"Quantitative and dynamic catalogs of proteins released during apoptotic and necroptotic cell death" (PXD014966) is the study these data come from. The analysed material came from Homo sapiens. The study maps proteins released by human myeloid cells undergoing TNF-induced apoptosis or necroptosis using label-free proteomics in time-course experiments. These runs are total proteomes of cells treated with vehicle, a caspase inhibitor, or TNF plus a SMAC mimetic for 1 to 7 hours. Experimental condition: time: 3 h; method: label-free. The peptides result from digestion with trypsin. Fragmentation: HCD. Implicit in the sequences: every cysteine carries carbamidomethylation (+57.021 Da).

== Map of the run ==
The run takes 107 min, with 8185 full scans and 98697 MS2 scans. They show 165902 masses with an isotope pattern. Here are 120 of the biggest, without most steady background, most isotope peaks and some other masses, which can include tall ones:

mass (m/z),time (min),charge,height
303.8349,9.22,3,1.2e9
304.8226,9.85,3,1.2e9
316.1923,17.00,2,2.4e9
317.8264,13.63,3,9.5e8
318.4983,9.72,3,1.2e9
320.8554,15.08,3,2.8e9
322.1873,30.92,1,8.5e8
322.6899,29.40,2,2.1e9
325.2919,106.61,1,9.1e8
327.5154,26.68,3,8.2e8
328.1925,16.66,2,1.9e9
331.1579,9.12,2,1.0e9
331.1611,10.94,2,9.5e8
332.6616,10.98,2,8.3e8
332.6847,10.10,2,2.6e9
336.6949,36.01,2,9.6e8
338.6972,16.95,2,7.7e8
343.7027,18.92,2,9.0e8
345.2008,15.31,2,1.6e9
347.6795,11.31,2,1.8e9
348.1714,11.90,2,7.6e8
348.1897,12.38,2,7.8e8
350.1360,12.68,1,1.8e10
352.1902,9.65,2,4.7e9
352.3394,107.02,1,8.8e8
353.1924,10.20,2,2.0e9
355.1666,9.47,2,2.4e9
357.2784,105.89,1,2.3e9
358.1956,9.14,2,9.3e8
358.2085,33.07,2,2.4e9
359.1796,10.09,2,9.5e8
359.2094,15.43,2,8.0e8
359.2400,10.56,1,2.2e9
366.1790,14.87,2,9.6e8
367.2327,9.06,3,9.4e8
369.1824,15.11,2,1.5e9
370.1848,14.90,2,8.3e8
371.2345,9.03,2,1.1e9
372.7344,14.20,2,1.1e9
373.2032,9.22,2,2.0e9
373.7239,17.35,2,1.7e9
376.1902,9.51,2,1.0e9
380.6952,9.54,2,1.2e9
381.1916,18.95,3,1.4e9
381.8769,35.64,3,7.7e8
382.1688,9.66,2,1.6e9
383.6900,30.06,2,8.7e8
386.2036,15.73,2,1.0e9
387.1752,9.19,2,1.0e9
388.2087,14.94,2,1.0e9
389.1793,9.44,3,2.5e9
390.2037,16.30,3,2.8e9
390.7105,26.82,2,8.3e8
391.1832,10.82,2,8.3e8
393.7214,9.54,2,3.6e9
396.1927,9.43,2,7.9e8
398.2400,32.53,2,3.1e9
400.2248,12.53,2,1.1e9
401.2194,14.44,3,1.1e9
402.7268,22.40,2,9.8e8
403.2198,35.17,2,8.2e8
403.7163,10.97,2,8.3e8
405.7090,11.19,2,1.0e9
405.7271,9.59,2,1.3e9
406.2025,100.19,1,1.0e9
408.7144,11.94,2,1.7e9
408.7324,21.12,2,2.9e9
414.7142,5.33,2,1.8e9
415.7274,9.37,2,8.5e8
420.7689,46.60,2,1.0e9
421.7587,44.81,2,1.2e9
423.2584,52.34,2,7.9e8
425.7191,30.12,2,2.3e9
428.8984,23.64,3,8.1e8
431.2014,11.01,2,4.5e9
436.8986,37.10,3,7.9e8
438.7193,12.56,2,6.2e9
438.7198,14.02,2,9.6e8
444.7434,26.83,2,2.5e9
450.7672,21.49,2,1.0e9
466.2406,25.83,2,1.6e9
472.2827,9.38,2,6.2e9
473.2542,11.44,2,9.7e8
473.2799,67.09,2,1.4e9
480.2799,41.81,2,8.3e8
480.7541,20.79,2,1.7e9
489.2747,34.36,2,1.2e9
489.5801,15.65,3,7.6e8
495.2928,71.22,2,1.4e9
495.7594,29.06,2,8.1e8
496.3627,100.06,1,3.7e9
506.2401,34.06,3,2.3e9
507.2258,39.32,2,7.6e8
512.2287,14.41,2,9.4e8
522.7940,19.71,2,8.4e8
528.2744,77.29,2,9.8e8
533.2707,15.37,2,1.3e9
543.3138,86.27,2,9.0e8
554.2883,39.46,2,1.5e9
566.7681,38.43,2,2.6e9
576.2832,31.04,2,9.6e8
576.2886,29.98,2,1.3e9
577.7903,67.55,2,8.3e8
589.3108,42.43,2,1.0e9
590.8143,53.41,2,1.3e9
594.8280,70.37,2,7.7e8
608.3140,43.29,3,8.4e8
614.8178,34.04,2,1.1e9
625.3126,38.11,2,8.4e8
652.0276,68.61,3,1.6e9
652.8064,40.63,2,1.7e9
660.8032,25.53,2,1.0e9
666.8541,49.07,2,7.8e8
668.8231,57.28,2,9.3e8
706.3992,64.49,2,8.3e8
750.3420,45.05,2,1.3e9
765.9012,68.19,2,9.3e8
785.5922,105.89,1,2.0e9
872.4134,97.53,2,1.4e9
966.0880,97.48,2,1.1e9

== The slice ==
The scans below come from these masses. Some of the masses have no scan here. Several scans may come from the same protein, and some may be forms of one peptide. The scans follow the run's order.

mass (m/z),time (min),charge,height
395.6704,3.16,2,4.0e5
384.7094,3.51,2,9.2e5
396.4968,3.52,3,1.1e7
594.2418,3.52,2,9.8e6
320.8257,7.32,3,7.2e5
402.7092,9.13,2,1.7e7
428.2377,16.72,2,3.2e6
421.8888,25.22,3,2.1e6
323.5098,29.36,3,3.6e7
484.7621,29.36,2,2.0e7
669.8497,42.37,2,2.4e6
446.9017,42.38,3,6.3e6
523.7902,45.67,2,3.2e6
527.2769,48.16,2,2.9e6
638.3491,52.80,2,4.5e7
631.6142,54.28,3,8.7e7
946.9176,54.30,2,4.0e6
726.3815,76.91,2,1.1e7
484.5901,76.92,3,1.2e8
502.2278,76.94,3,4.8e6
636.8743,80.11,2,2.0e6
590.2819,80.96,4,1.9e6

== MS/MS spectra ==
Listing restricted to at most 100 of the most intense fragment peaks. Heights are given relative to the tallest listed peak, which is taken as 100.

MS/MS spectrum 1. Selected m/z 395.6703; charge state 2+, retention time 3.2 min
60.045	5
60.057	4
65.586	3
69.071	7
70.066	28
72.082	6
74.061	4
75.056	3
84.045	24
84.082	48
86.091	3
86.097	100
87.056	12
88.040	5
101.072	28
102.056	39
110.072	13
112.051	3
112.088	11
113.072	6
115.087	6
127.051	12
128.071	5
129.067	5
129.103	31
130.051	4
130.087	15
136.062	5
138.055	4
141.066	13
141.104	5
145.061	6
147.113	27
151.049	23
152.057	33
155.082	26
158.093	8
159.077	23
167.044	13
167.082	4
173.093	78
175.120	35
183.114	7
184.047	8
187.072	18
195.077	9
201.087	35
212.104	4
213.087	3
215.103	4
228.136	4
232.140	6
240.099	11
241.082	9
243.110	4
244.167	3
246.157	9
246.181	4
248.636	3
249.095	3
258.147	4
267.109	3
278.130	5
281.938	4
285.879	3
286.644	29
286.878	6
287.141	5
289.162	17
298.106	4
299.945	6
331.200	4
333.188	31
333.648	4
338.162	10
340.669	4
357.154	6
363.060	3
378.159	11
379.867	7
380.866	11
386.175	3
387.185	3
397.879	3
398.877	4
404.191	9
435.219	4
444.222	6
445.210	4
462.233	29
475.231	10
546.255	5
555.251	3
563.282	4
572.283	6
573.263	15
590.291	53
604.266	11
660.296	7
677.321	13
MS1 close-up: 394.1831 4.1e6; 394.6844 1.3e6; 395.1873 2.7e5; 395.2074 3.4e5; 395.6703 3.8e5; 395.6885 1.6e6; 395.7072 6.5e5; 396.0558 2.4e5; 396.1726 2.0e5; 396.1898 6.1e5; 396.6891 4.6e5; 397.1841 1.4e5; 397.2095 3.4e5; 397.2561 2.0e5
Fragment matches:
m/z 175.120: y1 +R
m/z 232.140: y2 +G
m/z 289.162: y3 +G
m/z 404.191: y4 +D
m/z 475.231: y5 +A
m/z 604.266: y6 +E
m/z 187.072: b2 +GE
m/z 158.093: y1-NH3
m/z 386.175: y4-H2O
m/z 298.106: b3-H2O
m/z 159.077: a2
m/z 84.045: imm E-H2O
m/z 88.040: imm D
m/z 102.056: imm E
m/z 112.088: imm R-NH3
Sequence: GEEADGGR
Certainty: strong

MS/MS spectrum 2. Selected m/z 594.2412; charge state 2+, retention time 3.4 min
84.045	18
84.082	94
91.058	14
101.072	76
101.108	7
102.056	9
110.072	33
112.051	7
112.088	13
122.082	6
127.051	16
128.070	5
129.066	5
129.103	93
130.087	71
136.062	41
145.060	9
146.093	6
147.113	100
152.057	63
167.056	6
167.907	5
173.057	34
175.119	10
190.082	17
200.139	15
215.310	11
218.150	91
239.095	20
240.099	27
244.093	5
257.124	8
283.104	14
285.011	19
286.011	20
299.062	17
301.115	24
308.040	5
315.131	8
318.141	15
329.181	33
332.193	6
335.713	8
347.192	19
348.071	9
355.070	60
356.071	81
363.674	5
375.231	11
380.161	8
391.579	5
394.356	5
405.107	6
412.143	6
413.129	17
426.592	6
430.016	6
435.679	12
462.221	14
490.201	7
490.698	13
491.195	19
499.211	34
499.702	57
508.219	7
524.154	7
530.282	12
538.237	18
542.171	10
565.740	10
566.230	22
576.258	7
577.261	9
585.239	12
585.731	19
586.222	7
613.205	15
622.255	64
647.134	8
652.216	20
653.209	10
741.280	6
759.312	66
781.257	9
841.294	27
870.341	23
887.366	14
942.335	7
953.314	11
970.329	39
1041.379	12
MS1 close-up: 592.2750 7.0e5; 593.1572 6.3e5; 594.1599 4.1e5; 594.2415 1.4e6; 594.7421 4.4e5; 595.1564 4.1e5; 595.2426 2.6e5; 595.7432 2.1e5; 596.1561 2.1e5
Fragment matches:
m/z 147.113: y1 +K
m/z 218.150: y2 +A
m/z 347.192: y3 +E
m/z 462.221: y4 +D
m/z 622.255: y5 +C
m/z 759.312: y6 +H
m/z 380.161: y6(2+)
m/z 887.366: y7 +Q
m/z 508.219: y8(2+) +Q
m/z 565.740: y9(2+) +D
m/z 173.057: b2 +GD
m/z 301.115: b3 +Q
m/z 566.230: b5 +QH
m/z 841.294: b7 +CD
m/z 970.329: b8 +E
m/z 1041.379: b9 +A
m/z 129.103: y1-H2O
m/z 130.087: y1-NH3
m/z 200.139: y2-H2O
m/z 329.181: y3-H2O
m/z 870.341: y7-NH3
m/z 435.679: y7-NH3(2+)
m/z 499.211: y8-H2O(2+)
m/z 499.702: y8-NH3(2+)
m/z 283.104: b3-H2O
m/z 412.143: b4-NH3
m/z 953.314: b8-NH3
m/z 145.060: a2
m/z 538.237: a5
m/z 942.335: a8
m/z 585.239: p-H2O(2+)
m/z 585.731: p-NH3(2+)
m/z 244.093: internal-DQ
m/z 257.124: internal-QQ
m/z 405.107: internal-CDE
m/z 413.129: internal-HCD
m/z 542.171: internal-HCDE
m/z 84.045: imm E-H2O
m/z 84.082: imm K-NH3
m/z 101.072: imm Q
m/z 101.108: imm K
m/z 102.056: imm E
m/z 110.072: imm H
Sequence: GDQQHCDEAK
Certainty: very strong

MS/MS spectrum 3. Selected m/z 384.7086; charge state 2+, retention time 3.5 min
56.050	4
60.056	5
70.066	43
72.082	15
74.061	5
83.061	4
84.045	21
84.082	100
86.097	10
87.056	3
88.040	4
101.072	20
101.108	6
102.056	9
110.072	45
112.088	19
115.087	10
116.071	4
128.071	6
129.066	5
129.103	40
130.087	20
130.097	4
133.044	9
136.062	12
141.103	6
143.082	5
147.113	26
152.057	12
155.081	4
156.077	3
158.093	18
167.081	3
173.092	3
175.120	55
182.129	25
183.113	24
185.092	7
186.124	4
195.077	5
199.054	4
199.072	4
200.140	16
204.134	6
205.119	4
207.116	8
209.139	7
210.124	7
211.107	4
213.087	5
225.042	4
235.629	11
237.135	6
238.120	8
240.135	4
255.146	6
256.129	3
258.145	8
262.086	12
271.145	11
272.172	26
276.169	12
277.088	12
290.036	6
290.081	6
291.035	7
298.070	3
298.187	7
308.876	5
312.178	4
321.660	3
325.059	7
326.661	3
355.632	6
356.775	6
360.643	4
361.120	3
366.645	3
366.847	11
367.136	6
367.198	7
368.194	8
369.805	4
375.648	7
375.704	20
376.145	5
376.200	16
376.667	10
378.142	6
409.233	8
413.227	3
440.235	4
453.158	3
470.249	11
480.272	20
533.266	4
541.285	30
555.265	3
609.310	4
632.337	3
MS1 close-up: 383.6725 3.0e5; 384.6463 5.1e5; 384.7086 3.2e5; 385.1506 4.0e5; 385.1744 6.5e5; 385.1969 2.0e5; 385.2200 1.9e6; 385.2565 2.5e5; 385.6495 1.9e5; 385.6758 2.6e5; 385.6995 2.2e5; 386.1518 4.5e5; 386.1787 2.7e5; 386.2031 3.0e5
Fragment matches:
m/z 175.120: y1 +R
m/z 276.169: y2 +T
m/z 413.227: y3 +H
m/z 470.249: y4 +G
m/z 235.629: y4(2+)
m/z 541.285: y5 +A
m/z 271.145: y5(2+)
m/z 158.093: y1-NH3
m/z 210.124: b2-H2O
m/z 211.107: b2-NH3
m/z 101.072: a1
m/z 200.140: a2
m/z 375.704: p-H2O(2+)
m/z 376.200: p-NH3(2+)
m/z 72.082: imm V
m/z 74.061: imm T
m/z 84.045: imm Q-NH3
m/z 110.072: imm H
m/z 112.088: imm R-NH3
Sequence: QVAGHTR
Certainty: strong

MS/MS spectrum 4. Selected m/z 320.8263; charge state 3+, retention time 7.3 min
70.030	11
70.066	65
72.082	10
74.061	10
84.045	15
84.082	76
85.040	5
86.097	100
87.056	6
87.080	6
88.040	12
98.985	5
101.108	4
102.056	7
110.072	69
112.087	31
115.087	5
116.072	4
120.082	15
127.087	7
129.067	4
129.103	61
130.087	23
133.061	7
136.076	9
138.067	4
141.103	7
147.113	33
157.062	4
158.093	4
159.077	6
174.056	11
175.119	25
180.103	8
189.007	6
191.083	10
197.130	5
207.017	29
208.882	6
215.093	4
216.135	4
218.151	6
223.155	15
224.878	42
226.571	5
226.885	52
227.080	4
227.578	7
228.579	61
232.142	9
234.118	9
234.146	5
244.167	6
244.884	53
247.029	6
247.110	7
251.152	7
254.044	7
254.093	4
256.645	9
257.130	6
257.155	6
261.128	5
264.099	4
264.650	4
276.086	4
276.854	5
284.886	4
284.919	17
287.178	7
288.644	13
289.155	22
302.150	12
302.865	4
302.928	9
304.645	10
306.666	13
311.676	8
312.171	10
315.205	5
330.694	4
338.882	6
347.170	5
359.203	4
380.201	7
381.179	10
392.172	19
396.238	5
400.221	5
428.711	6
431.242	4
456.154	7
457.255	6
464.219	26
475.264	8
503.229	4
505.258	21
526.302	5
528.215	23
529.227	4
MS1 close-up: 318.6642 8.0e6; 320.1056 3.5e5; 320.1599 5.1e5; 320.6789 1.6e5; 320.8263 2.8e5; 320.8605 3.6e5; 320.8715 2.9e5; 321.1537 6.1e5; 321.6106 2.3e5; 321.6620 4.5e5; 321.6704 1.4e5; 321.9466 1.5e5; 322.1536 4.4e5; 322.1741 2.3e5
Fragment matches:
m/z 147.113: y1 +K
m/z 74.061: y1(2+)
m/z 475.264: y4 +DGR
m/z 306.666: y5(2+) +H
m/z 380.201: y6(2+) +F
m/z 129.103: y1-H2O
m/z 130.087: y1-NH3
m/z 457.255: y4-H2O
m/z 428.711: y7-NH3(2+)
m/z 84.082: imm K-NH3
m/z 87.056: imm N
m/z 88.040: imm D
m/z 101.108: imm K
m/z 110.072: imm H
m/z 112.087: imm R-NH3
m/z 120.082: imm F
Sequence: SNFHDGRK
Certainty: strong

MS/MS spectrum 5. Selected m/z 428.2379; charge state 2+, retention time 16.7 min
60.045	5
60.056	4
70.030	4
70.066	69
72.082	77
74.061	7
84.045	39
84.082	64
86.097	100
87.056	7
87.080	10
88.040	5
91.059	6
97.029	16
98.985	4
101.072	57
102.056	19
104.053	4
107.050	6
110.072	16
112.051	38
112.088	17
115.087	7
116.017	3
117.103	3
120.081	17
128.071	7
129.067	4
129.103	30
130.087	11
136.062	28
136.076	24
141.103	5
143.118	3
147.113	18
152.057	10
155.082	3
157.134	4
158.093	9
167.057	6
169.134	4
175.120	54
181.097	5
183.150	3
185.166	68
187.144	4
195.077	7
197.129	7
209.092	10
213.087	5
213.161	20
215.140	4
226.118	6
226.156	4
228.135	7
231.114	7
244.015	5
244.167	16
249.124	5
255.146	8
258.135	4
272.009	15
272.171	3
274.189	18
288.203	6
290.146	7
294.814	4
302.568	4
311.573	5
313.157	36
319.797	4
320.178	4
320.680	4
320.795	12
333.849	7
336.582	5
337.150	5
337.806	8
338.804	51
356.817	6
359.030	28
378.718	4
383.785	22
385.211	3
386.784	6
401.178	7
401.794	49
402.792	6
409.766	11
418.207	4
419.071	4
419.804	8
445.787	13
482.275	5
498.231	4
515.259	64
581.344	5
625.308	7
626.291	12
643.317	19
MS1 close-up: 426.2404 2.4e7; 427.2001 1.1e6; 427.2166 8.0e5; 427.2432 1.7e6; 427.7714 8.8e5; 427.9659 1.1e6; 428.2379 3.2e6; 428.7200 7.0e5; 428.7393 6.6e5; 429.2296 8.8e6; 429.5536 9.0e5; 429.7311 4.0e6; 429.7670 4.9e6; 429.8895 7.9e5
Fragment matches:
m/z 175.120: y1 +R
m/z 290.146: y2 +D
m/z 418.207: y3 +Q
m/z 515.259: y4 +P
m/z 258.135: y4(2+)
m/z 643.317: y5 +Q
m/z 213.161: b2 +LV
m/z 158.093: y1-NH3
m/z 401.178: y3-NH3
m/z 498.231: y4-NH3
m/z 249.124: y4-H2O(2+)
m/z 625.308: y5-H2O
m/z 626.291: y5-NH3
m/z 313.157: y5-H2O(2+)
m/z 185.166: a2
m/z 70.066: imm P
m/z 72.082: imm V
m/z 84.045: imm Q-NH3
m/z 86.097: imm L/I
m/z 88.040: imm D
m/z 101.072: imm Q
m/z 112.088: imm R-NH3
Sequence: LVQPQDR
Certainty: very strong

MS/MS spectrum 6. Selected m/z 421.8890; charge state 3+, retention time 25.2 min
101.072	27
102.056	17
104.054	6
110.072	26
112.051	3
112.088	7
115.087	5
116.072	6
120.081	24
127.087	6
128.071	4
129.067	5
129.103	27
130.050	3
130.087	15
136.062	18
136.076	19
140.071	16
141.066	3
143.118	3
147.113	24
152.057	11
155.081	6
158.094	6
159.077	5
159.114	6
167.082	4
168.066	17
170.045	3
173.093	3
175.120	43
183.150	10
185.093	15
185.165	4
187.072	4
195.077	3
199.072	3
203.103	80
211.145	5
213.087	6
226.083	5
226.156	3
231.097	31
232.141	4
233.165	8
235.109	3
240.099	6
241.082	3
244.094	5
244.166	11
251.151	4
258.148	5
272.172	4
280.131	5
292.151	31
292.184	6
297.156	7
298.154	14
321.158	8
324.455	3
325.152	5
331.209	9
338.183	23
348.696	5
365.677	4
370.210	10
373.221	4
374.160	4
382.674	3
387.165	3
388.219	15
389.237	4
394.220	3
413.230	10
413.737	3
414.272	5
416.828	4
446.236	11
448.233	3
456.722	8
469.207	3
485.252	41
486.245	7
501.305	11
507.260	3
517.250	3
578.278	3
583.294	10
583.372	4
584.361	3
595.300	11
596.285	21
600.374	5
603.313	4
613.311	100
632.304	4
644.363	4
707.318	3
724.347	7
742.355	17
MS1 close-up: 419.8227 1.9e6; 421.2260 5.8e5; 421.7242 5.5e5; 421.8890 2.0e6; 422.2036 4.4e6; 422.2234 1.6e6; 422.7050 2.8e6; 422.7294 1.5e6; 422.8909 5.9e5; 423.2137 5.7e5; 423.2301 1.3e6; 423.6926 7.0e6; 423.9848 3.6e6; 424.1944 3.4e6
Fragment matches: none made
Sequence: no confident match

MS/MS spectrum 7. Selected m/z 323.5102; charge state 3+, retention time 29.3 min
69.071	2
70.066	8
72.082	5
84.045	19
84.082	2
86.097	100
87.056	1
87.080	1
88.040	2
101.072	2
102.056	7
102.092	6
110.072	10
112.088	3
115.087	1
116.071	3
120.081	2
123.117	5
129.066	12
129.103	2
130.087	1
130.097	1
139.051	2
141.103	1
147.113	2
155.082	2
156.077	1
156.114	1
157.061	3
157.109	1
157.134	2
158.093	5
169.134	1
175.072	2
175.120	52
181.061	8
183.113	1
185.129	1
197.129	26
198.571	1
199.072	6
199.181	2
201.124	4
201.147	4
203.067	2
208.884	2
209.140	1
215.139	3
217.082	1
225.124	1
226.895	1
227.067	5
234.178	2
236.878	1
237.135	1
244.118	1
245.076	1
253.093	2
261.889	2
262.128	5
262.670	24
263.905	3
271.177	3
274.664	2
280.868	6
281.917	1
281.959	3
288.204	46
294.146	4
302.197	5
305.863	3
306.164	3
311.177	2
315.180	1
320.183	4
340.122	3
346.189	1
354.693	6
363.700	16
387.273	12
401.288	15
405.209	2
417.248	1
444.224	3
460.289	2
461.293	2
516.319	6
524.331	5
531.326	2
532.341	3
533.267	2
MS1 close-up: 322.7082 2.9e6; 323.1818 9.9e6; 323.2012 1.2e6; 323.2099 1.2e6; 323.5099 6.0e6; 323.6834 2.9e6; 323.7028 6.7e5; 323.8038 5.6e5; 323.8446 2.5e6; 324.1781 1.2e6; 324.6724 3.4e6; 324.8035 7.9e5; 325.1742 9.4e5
Fragment matches:
m/z 175.120: y1 +R
m/z 288.204: y2 +L
m/z 387.273: y3 +V
m/z 524.331: y4 +H
m/z 262.670: y4(2+)
m/z 320.183: y5(2+) +D
m/z 363.700: y6(2+) +S
m/z 157.109: y1-H2O
m/z 158.093: y1-NH3
m/z 271.177: y2-NH3
m/z 311.177: y5-H2O(2+)
m/z 354.693: y6-H2O(2+)
m/z 225.124: b2-H2O
m/z 102.056: a1
m/z 215.139: a2
m/z 175.072: internal-SD-CO
m/z 183.113: internal-IS-H2O
m/z 201.124: internal-IS
m/z 203.067: internal-SD
m/z 209.140: internal-HV-CO
m/z 237.135: internal-HV
m/z 253.093: internal-DH
m/z 72.082: imm V
m/z 84.045: imm E-H2O
m/z 86.097: imm L/I
m/z 88.040: imm D
m/z 110.072: imm H
m/z 112.088: imm R-NH3
Sequence: EISDHVLR
Certainty: very strong

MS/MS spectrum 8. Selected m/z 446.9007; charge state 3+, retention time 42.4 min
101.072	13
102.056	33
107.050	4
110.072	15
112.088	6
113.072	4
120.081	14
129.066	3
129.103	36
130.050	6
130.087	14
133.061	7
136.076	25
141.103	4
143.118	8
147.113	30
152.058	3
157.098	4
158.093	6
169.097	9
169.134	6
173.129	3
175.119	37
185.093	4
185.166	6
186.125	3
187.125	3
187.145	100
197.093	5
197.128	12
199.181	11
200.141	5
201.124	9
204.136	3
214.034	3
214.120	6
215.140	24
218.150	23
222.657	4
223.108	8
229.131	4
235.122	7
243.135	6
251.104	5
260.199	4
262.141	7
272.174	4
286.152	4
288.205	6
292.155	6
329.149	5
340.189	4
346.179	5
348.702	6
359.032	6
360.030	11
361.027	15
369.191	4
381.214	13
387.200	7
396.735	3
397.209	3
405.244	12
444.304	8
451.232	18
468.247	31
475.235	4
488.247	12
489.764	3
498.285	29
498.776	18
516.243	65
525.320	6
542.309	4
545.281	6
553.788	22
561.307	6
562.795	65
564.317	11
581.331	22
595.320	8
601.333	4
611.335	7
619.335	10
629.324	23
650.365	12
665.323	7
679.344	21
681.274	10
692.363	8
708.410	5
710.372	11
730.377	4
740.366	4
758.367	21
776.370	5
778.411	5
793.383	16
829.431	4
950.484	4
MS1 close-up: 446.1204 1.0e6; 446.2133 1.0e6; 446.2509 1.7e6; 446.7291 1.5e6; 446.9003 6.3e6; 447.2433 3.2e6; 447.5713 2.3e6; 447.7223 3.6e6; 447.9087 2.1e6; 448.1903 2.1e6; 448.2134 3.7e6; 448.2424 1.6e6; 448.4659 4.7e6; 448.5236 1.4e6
Fragment matches:
m/z 147.113: y1 +K
m/z 218.150: y2 +A
m/z 381.214: y3 +Y
m/z 468.247: y4 +S
m/z 581.331: y5 +L
m/z 710.372: y6 +E
m/z 286.152: b2 +ER
m/z 387.200: b3 +T
m/z 516.243: b4 +E
m/z 629.324: b5 +I
m/z 758.367: b6 +E
m/z 129.103: y1-H2O
m/z 130.087: y1-NH3
m/z 200.141: y2-H2O
m/z 201.124: y2-NH3
m/z 692.363: y6-H2O
m/z 369.191: b3-H2O
m/z 740.366: b6-H2O
m/z 102.056: a1
m/z 488.247: a4
m/z 601.333: a5
m/z 730.377: a6
m/z 112.088: imm R-NH3
m/z 136.076: imm Y
Sequence: ERTEIELSYAK
Certainty: very strong

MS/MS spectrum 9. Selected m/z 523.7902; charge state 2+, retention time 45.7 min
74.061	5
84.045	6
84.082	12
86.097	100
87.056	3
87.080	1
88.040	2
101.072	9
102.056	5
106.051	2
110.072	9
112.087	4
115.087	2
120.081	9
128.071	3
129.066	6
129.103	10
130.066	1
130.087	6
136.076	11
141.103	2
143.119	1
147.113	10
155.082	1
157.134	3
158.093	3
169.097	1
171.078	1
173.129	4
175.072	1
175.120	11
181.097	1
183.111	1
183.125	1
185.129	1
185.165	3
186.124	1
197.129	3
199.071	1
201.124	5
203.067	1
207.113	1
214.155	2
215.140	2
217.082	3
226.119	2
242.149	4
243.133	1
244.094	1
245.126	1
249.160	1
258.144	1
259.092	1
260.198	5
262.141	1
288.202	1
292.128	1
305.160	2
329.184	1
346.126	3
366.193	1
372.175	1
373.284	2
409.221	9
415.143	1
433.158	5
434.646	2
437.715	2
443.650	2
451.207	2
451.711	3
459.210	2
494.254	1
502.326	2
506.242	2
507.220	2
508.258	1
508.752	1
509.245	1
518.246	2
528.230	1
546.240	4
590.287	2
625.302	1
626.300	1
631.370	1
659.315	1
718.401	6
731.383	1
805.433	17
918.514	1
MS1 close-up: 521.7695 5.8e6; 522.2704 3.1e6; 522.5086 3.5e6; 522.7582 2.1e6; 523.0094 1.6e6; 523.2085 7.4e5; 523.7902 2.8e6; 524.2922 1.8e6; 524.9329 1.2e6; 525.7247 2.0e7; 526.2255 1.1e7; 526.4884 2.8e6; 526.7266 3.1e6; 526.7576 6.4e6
Fragment matches:
m/z 147.113: y1 +K
m/z 260.198: y2 +I
m/z 373.284: y3 +I
m/z 502.326: y4 +E
m/z 631.370: y5 +E
m/z 718.401: y6 +S
m/z 805.433: y7 +S
m/z 918.514: y8 +I
m/z 129.066: b2 +GA
m/z 242.149: b3 +I
m/z 329.184: b4 +S
m/z 129.103: y1-H2O
m/z 130.087: y1-NH3
m/z 101.072: a2
m/z 214.155: a3
m/z 157.134: internal-AI-CO
m/z 173.129: internal-IS-CO
m/z 175.072: internal-SS
m/z 183.111: internal-IS-H2O
m/z 185.129: internal-AI
m/z 199.071: internal-SE-H2O
m/z 201.124: internal-IS
m/z 215.140: internal-EI-CO
m/z 217.082: internal-SE
m/z 243.133: internal-EI
m/z 259.092: internal-EE
m/z 346.126: internal-SEE
m/z 372.175: internal-EEI
m/z 433.158: internal-SSEE
m/z 459.210: internal-SEEI
m/z 84.045: imm E-H2O
m/z 84.082: imm K-NH3
m/z 86.097: imm L/I
m/z 102.056: imm E
Sequence: GAISSEEIIK
Certainty: very strong

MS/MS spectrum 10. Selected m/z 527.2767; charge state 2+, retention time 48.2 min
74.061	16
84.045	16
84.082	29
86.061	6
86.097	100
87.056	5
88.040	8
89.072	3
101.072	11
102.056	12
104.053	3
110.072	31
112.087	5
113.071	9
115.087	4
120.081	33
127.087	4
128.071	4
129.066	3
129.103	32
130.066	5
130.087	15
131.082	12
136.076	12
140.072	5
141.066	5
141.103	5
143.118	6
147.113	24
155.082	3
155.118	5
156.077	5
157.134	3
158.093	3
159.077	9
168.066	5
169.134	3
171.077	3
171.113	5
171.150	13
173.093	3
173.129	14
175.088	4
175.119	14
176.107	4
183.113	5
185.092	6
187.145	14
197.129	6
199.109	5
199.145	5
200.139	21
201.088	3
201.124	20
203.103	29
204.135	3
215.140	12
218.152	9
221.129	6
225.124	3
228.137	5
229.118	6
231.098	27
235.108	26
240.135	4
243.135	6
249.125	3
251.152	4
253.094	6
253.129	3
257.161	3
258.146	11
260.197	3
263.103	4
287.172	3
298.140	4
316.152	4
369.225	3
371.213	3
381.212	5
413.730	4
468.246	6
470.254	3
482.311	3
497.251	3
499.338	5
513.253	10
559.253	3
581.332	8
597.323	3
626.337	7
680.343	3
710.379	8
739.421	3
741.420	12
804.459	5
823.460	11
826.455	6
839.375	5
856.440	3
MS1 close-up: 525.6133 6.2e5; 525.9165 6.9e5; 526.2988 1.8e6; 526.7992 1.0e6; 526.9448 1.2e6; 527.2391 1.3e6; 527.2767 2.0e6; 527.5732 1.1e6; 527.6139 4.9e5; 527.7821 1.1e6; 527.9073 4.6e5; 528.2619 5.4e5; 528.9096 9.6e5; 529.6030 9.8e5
Relative to scan 8, this peptide measures about 285.14 Da lighter. The peaks in common include scan 8's y1, y2, y3, y4, y5 and y6. Shifted by that mass: scan 8's b4 to 231.098 (b2 here).
Fragment matches:
m/z 147.113: y1 +K
m/z 218.152: y2 +A
m/z 381.212: y3 +Y
m/z 468.246: y4 +S
m/z 581.332: y5 +L
m/z 710.379: y6 +E
m/z 823.460: y7 +I
m/z 231.098: b2 +TE
m/z 129.103: y1-H2O
m/z 130.087: y1-NH3
m/z 200.139: y2-H2O
m/z 201.124: y2-NH3
m/z 74.061: a1
m/z 203.103: a2
m/z 84.045: imm E-H2O
m/z 84.082: imm K-NH3
m/z 86.097: imm L/I
m/z 102.056: imm E
m/z 136.076: imm Y
Sequence: TEIELSYAK
Certainty: very strong

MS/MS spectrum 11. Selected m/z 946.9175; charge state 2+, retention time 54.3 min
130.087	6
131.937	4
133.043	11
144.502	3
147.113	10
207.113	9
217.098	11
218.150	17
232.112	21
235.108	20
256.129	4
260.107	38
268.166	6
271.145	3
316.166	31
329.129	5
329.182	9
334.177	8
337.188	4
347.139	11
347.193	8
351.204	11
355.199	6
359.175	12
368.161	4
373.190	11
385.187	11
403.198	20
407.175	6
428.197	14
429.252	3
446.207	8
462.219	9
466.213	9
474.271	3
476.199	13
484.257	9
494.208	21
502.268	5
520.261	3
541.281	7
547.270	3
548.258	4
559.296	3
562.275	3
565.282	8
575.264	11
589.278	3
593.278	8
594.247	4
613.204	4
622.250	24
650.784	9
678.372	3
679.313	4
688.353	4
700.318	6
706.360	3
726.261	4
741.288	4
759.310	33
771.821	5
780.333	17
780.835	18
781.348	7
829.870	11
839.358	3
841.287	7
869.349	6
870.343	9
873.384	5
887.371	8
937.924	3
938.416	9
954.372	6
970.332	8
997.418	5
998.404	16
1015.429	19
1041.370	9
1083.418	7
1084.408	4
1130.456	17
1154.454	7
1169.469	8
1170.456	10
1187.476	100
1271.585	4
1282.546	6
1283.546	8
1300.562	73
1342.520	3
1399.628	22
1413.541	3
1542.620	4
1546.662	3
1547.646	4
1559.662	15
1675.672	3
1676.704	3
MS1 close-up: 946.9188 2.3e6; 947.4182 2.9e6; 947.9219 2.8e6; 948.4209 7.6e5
Relative to scan 2, the neutral mass is about 705.35 Da heavier. Shared peaks include scan 2's y1, y2, y3, y4, y5, y6 and y7. Shifted by that mass: that scan's b5 to 1271.585 (b11 here).
Fragment matches:
m/z 147.113: y1 +K
m/z 218.150: y2 +A
m/z 347.193: y3 +E
m/z 462.219: y4 +D
m/z 622.250: y5 +C
m/z 759.310: y6 +H
m/z 887.371: y7 +Q
m/z 1015.429: y8 +Q
m/z 1130.456: y9 +D
m/z 1187.476: y10 +G
m/z 594.247: y10(2+)
m/z 1300.562: y11 +L
m/z 650.784: y11(2+)
m/z 1399.628: y12 +V
m/z 700.318: y12(2+)
m/z 1559.662: y13 +C
m/z 780.333: y13(2+)
m/z 829.870: y14(2+) +V
m/z 873.384: y15(2+) +S
m/z 235.108: b2 +FS
m/z 334.177: b3 +V
m/z 494.208: b4 +C
m/z 593.278: b5 +V
m/z 706.360: b6 +L
m/z 1271.585: b11
m/z 130.087: y1-NH3
m/z 329.182: y3-H2O
m/z 870.343: y7-NH3
m/z 997.418: y8-H2O
m/z 998.404: y8-NH3
m/z 1169.469: y10-H2O
m/z 1170.456: y10-NH3
m/z 1282.546: y11-H2O
m/z 1283.546: y11-NH3
m/z 771.821: y13-NH3(2+)
m/z 217.098: b2-H2O
m/z 316.166: b3-H2O
m/z 476.199: b4-H2O
m/z 575.264: b5-H2O
m/z 688.353: b6-H2O
m/z 207.113: a2
m/z 466.213: a4
m/z 565.282: a5
m/z 232.112: internal-VC-CO
m/z 260.107: internal-VC
m/z 329.129: internal-SVC-H2O
m/z 347.139: internal-SVC
m/z 359.175: internal-VCV
m/z 373.190: internal-CVL
m/z 446.207: internal-SVCV
m/z 133.043: imm C(cam)
m/z 780.835: y13(2+) isotope
Sequence: FSVCVLGDQQHCDEAK
Certainty: very strong

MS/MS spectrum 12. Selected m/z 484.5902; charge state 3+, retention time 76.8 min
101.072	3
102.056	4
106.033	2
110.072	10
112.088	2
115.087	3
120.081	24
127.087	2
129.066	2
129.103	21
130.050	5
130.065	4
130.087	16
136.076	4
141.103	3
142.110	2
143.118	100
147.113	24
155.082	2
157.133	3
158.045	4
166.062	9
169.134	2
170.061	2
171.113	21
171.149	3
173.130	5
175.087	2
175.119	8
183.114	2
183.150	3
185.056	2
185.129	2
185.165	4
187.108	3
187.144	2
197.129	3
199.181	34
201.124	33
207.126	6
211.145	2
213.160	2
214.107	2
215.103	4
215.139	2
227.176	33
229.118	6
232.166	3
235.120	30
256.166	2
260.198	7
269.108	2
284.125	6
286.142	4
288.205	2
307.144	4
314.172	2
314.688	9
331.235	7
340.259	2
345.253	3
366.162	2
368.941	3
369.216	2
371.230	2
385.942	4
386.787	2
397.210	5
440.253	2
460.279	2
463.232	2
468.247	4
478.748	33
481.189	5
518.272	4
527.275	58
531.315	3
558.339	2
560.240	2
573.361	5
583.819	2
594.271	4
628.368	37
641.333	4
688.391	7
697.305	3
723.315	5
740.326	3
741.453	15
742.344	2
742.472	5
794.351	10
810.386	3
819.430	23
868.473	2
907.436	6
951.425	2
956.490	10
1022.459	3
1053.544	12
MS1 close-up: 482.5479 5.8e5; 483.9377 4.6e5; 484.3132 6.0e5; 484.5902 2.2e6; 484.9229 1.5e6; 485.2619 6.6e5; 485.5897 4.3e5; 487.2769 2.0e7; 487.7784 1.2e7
Fragment matches:
m/z 147.113: y1 +K
m/z 260.198: y2 +L
m/z 331.235: y3 +A
m/z 460.279: y4 +E
m/z 573.361: y5 +I
m/z 688.391: y6 +D
m/z 819.430: y7 +M
m/z 956.490: y8 +H
m/z 478.748: y8(2+)
m/z 1053.544: y9 +P
m/z 527.275: y9(2+)
m/z 583.819: y10(2+) +I
m/z 641.333: y11(2+) +D
m/z 171.113: b2 +AV
m/z 286.142: b3 +D
m/z 129.103: y1-H2O
m/z 130.087: y1-NH3
m/z 518.272: y9-H2O(2+)
m/z 143.118: a2
m/z 157.133: internal-AL-CO
m/z 183.150: internal-IP-CO
m/z 185.129: internal-AL
m/z 187.108: internal-VD-CO
m/z 201.124: internal-DI-CO
m/z 207.126: internal-PH-CO
m/z 211.145: internal-IP
m/z 215.103: internal-VD
m/z 229.118: internal-DI
m/z 235.120: internal-PH
m/z 269.108: internal-HM
m/z 314.172: internal-IEA
m/z 366.162: internal-PHM
m/z 463.232: internal-DIPH
m/z 481.189: internal-PHMD
m/z 594.271: internal-PHMDI
m/z 723.315: internal-PHMDIE
m/z 102.056: imm E
m/z 110.072: imm H
Sequence: AVDIPHMDIEALK
Certainty: very strong

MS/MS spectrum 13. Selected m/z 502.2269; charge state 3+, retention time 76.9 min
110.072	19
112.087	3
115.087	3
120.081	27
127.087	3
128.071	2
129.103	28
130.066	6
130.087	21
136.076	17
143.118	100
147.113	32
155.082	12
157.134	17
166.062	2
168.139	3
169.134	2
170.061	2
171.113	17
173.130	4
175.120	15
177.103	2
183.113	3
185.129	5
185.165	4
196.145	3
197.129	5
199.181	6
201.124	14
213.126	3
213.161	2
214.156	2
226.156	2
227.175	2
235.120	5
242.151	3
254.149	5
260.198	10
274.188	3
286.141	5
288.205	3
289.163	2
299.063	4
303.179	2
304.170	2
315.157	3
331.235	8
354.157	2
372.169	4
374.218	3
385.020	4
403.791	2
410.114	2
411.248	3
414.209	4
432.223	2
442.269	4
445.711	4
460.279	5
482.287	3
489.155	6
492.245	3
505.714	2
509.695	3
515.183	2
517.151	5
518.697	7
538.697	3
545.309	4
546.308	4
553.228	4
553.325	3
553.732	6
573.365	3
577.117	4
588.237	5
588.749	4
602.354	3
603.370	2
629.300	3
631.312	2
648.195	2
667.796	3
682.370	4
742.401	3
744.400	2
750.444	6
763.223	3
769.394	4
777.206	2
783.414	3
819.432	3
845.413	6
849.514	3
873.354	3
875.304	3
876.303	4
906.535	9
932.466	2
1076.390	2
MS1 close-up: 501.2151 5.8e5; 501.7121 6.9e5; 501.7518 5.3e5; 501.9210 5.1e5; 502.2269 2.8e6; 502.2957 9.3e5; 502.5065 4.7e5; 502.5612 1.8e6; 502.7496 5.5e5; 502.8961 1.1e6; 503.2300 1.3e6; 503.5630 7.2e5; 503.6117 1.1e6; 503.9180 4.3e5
Relative to scan 12, the neutral mass is about 52.91 Da heavier. The peaks in common include scan 12's b2, b3, y1, y2, y3, y4 and y5. Shifted by that mass, divided by the ion's charge: that scan's y9(2+) to 553.732.
Fragment matches:
m/z 147.113: y1 +K
m/z 260.198: y2 +L
m/z 331.235: y3 +A
m/z 460.279: y4 +E
m/z 573.365: y5 +I
m/z 553.732: y9(2+)
m/z 171.113: b2 +AV
m/z 286.141: b3 +D
m/z 129.103: y1-H2O
m/z 130.087: y1-NH3
m/z 442.269: y4-H2O
m/z 143.118: a2
m/z 110.072: imm H
Sequence: AVDIPHMDIEALK and an iron(III) ion in place of three protons (+52.911 Da), position not fixed by the fragments
Certainty: strong

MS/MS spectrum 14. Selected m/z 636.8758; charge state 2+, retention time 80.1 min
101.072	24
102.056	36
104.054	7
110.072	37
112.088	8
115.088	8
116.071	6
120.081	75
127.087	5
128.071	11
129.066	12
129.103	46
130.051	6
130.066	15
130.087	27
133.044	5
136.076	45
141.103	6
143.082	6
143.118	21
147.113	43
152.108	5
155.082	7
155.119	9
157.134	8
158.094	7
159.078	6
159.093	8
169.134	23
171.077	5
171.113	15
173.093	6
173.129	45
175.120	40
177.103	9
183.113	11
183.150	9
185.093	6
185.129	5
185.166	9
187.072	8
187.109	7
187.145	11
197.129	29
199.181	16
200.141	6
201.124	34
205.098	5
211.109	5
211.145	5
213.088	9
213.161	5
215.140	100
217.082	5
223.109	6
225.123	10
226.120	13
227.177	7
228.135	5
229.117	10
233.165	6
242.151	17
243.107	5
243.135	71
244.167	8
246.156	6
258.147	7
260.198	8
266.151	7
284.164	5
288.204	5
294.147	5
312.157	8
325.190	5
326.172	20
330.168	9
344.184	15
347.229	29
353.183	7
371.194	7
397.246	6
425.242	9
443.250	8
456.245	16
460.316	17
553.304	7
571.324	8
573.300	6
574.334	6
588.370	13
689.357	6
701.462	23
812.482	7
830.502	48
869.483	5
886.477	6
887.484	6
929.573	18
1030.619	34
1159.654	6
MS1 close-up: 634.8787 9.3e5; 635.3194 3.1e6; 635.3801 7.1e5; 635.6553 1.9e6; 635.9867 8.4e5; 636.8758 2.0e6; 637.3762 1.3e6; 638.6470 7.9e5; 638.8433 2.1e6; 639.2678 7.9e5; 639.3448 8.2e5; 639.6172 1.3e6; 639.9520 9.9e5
Fragment matches:
m/z 147.113: y1 +K
m/z 260.198: y2 +L
m/z 347.229: y3 +S
m/z 460.316: y4 +I
m/z 588.370: y5 +Q
m/z 701.462: y6 +L
m/z 830.502: y7 +E
m/z 929.573: y8 +V
m/z 1030.619: y9 +T
m/z 1159.654: y10 +E
m/z 243.135: b2 +LE
m/z 344.184: b3 +T
m/z 443.250: b4 +V
m/z 129.103: y1-H2O
m/z 130.087: y1-NH3
m/z 812.482: y7-H2O
m/z 571.324: y10-H2O(2+)
m/z 225.123: b2-H2O
m/z 326.172: b3-H2O
m/z 425.242: b4-H2O
m/z 215.140: a2
m/z 312.157: internal-ETV-H2O
m/z 330.168: internal-ETV
m/z 353.183: internal-ELQ-H2O
m/z 371.194: internal-ELQ
m/z 101.072: imm Q
m/z 102.056: imm E
Sequence: LETVELQISLK
Certainty: very strong

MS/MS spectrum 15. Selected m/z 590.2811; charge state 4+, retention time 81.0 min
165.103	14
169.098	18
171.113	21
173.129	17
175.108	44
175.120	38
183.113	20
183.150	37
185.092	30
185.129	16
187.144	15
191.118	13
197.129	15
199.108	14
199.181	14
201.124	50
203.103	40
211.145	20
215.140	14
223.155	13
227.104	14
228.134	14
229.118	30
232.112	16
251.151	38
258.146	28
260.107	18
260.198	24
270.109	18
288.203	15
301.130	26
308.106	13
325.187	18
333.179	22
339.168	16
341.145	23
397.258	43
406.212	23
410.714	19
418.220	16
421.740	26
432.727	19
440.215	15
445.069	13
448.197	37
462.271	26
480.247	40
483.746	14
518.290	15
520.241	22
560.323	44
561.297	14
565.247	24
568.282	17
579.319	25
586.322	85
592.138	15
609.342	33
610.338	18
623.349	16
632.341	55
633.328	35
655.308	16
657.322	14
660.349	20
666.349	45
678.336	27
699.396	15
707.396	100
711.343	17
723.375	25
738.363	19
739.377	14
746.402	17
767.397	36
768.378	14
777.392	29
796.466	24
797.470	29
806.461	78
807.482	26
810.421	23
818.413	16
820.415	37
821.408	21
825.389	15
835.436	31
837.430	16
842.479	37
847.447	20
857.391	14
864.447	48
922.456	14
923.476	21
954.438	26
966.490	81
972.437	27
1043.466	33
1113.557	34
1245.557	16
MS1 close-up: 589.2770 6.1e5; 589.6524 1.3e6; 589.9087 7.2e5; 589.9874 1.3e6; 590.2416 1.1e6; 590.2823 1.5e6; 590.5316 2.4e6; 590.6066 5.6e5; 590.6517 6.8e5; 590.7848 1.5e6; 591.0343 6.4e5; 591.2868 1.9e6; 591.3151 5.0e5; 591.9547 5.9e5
Fragment matches:
m/z 260.198: y2 +LK
m/z 397.258: y3 +H
m/z 560.323: y4 +Y
m/z 707.396: y5 +F
m/z 806.461: y6 +V
m/z 966.490: y7 +C
m/z 483.746: y7(2+)
m/z 1113.557: y8 +F
m/z 657.322: y10(2+) +EA
m/z 203.103: b2 +TT
m/z 857.391: b8
m/z 1245.557: b12
m/z 185.092: b2-H2O
m/z 972.437: b17-H2O(2+)
m/z 175.108: a2
m/z 448.197: internal-FYH
Sequence: TTDTTHLSSTEAFCVFYHLK
Certainty: very strong

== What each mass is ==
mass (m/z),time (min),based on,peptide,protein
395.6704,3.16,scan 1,GEEADGGR,ZCCHC3
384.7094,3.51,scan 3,QVAGHTR,SMPD4
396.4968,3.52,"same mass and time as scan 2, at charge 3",GDQQHCDEAK,RPL10A
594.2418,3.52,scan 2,GDQQHCDEAK,RPL10A
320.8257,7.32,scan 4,SNFHDGRK,FNBP1
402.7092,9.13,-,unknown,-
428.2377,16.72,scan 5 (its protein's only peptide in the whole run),LVQPQDR,C3orf38 (rests on one peptide)
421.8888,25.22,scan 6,unknown,-
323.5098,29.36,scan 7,EISDHVLR,MCM3
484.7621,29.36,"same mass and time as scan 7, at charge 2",EISDHVLR,MCM3
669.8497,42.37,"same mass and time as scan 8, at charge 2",ERTEIELSYAK,FNBP1
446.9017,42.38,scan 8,ERTEIELSYAK,FNBP1
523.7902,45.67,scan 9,GAISSEEIIK,MED4
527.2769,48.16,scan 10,TEIELSYAK,FNBP1
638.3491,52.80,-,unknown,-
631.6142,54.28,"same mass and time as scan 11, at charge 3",FSVCVLGDQQHCDEAK,RPL10A
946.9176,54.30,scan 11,FSVCVLGDQQHCDEAK,RPL10A
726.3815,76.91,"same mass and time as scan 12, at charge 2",AVDIPHMDIEALK,RPL10A
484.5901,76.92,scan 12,AVDIPHMDIEALK,RPL10A
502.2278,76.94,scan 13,AVDIPHMDIEALK with an iron(III) ion in place of three protons (+52.911 Da) (unlocalised),RPL10A
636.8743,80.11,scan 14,LETVELQISLK,RPL10A
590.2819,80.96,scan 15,TTDTTHLSSTEAFCVFYHLK,PSMG1

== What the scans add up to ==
- Scans 2, 11, 12, 13 and 14: 4 peptides of Large ribosomal subunit protein uL1 (RPL10A, P62906). These scans cover residues 29-39 and 63-91 of its 217 residues.
- Scans 4, 8 and 10: 3 peptides of Formin-binding protein 1 (FNBP1, Q96RU3). These scans cover residues 34-44 and 115-122 of its 617 residues.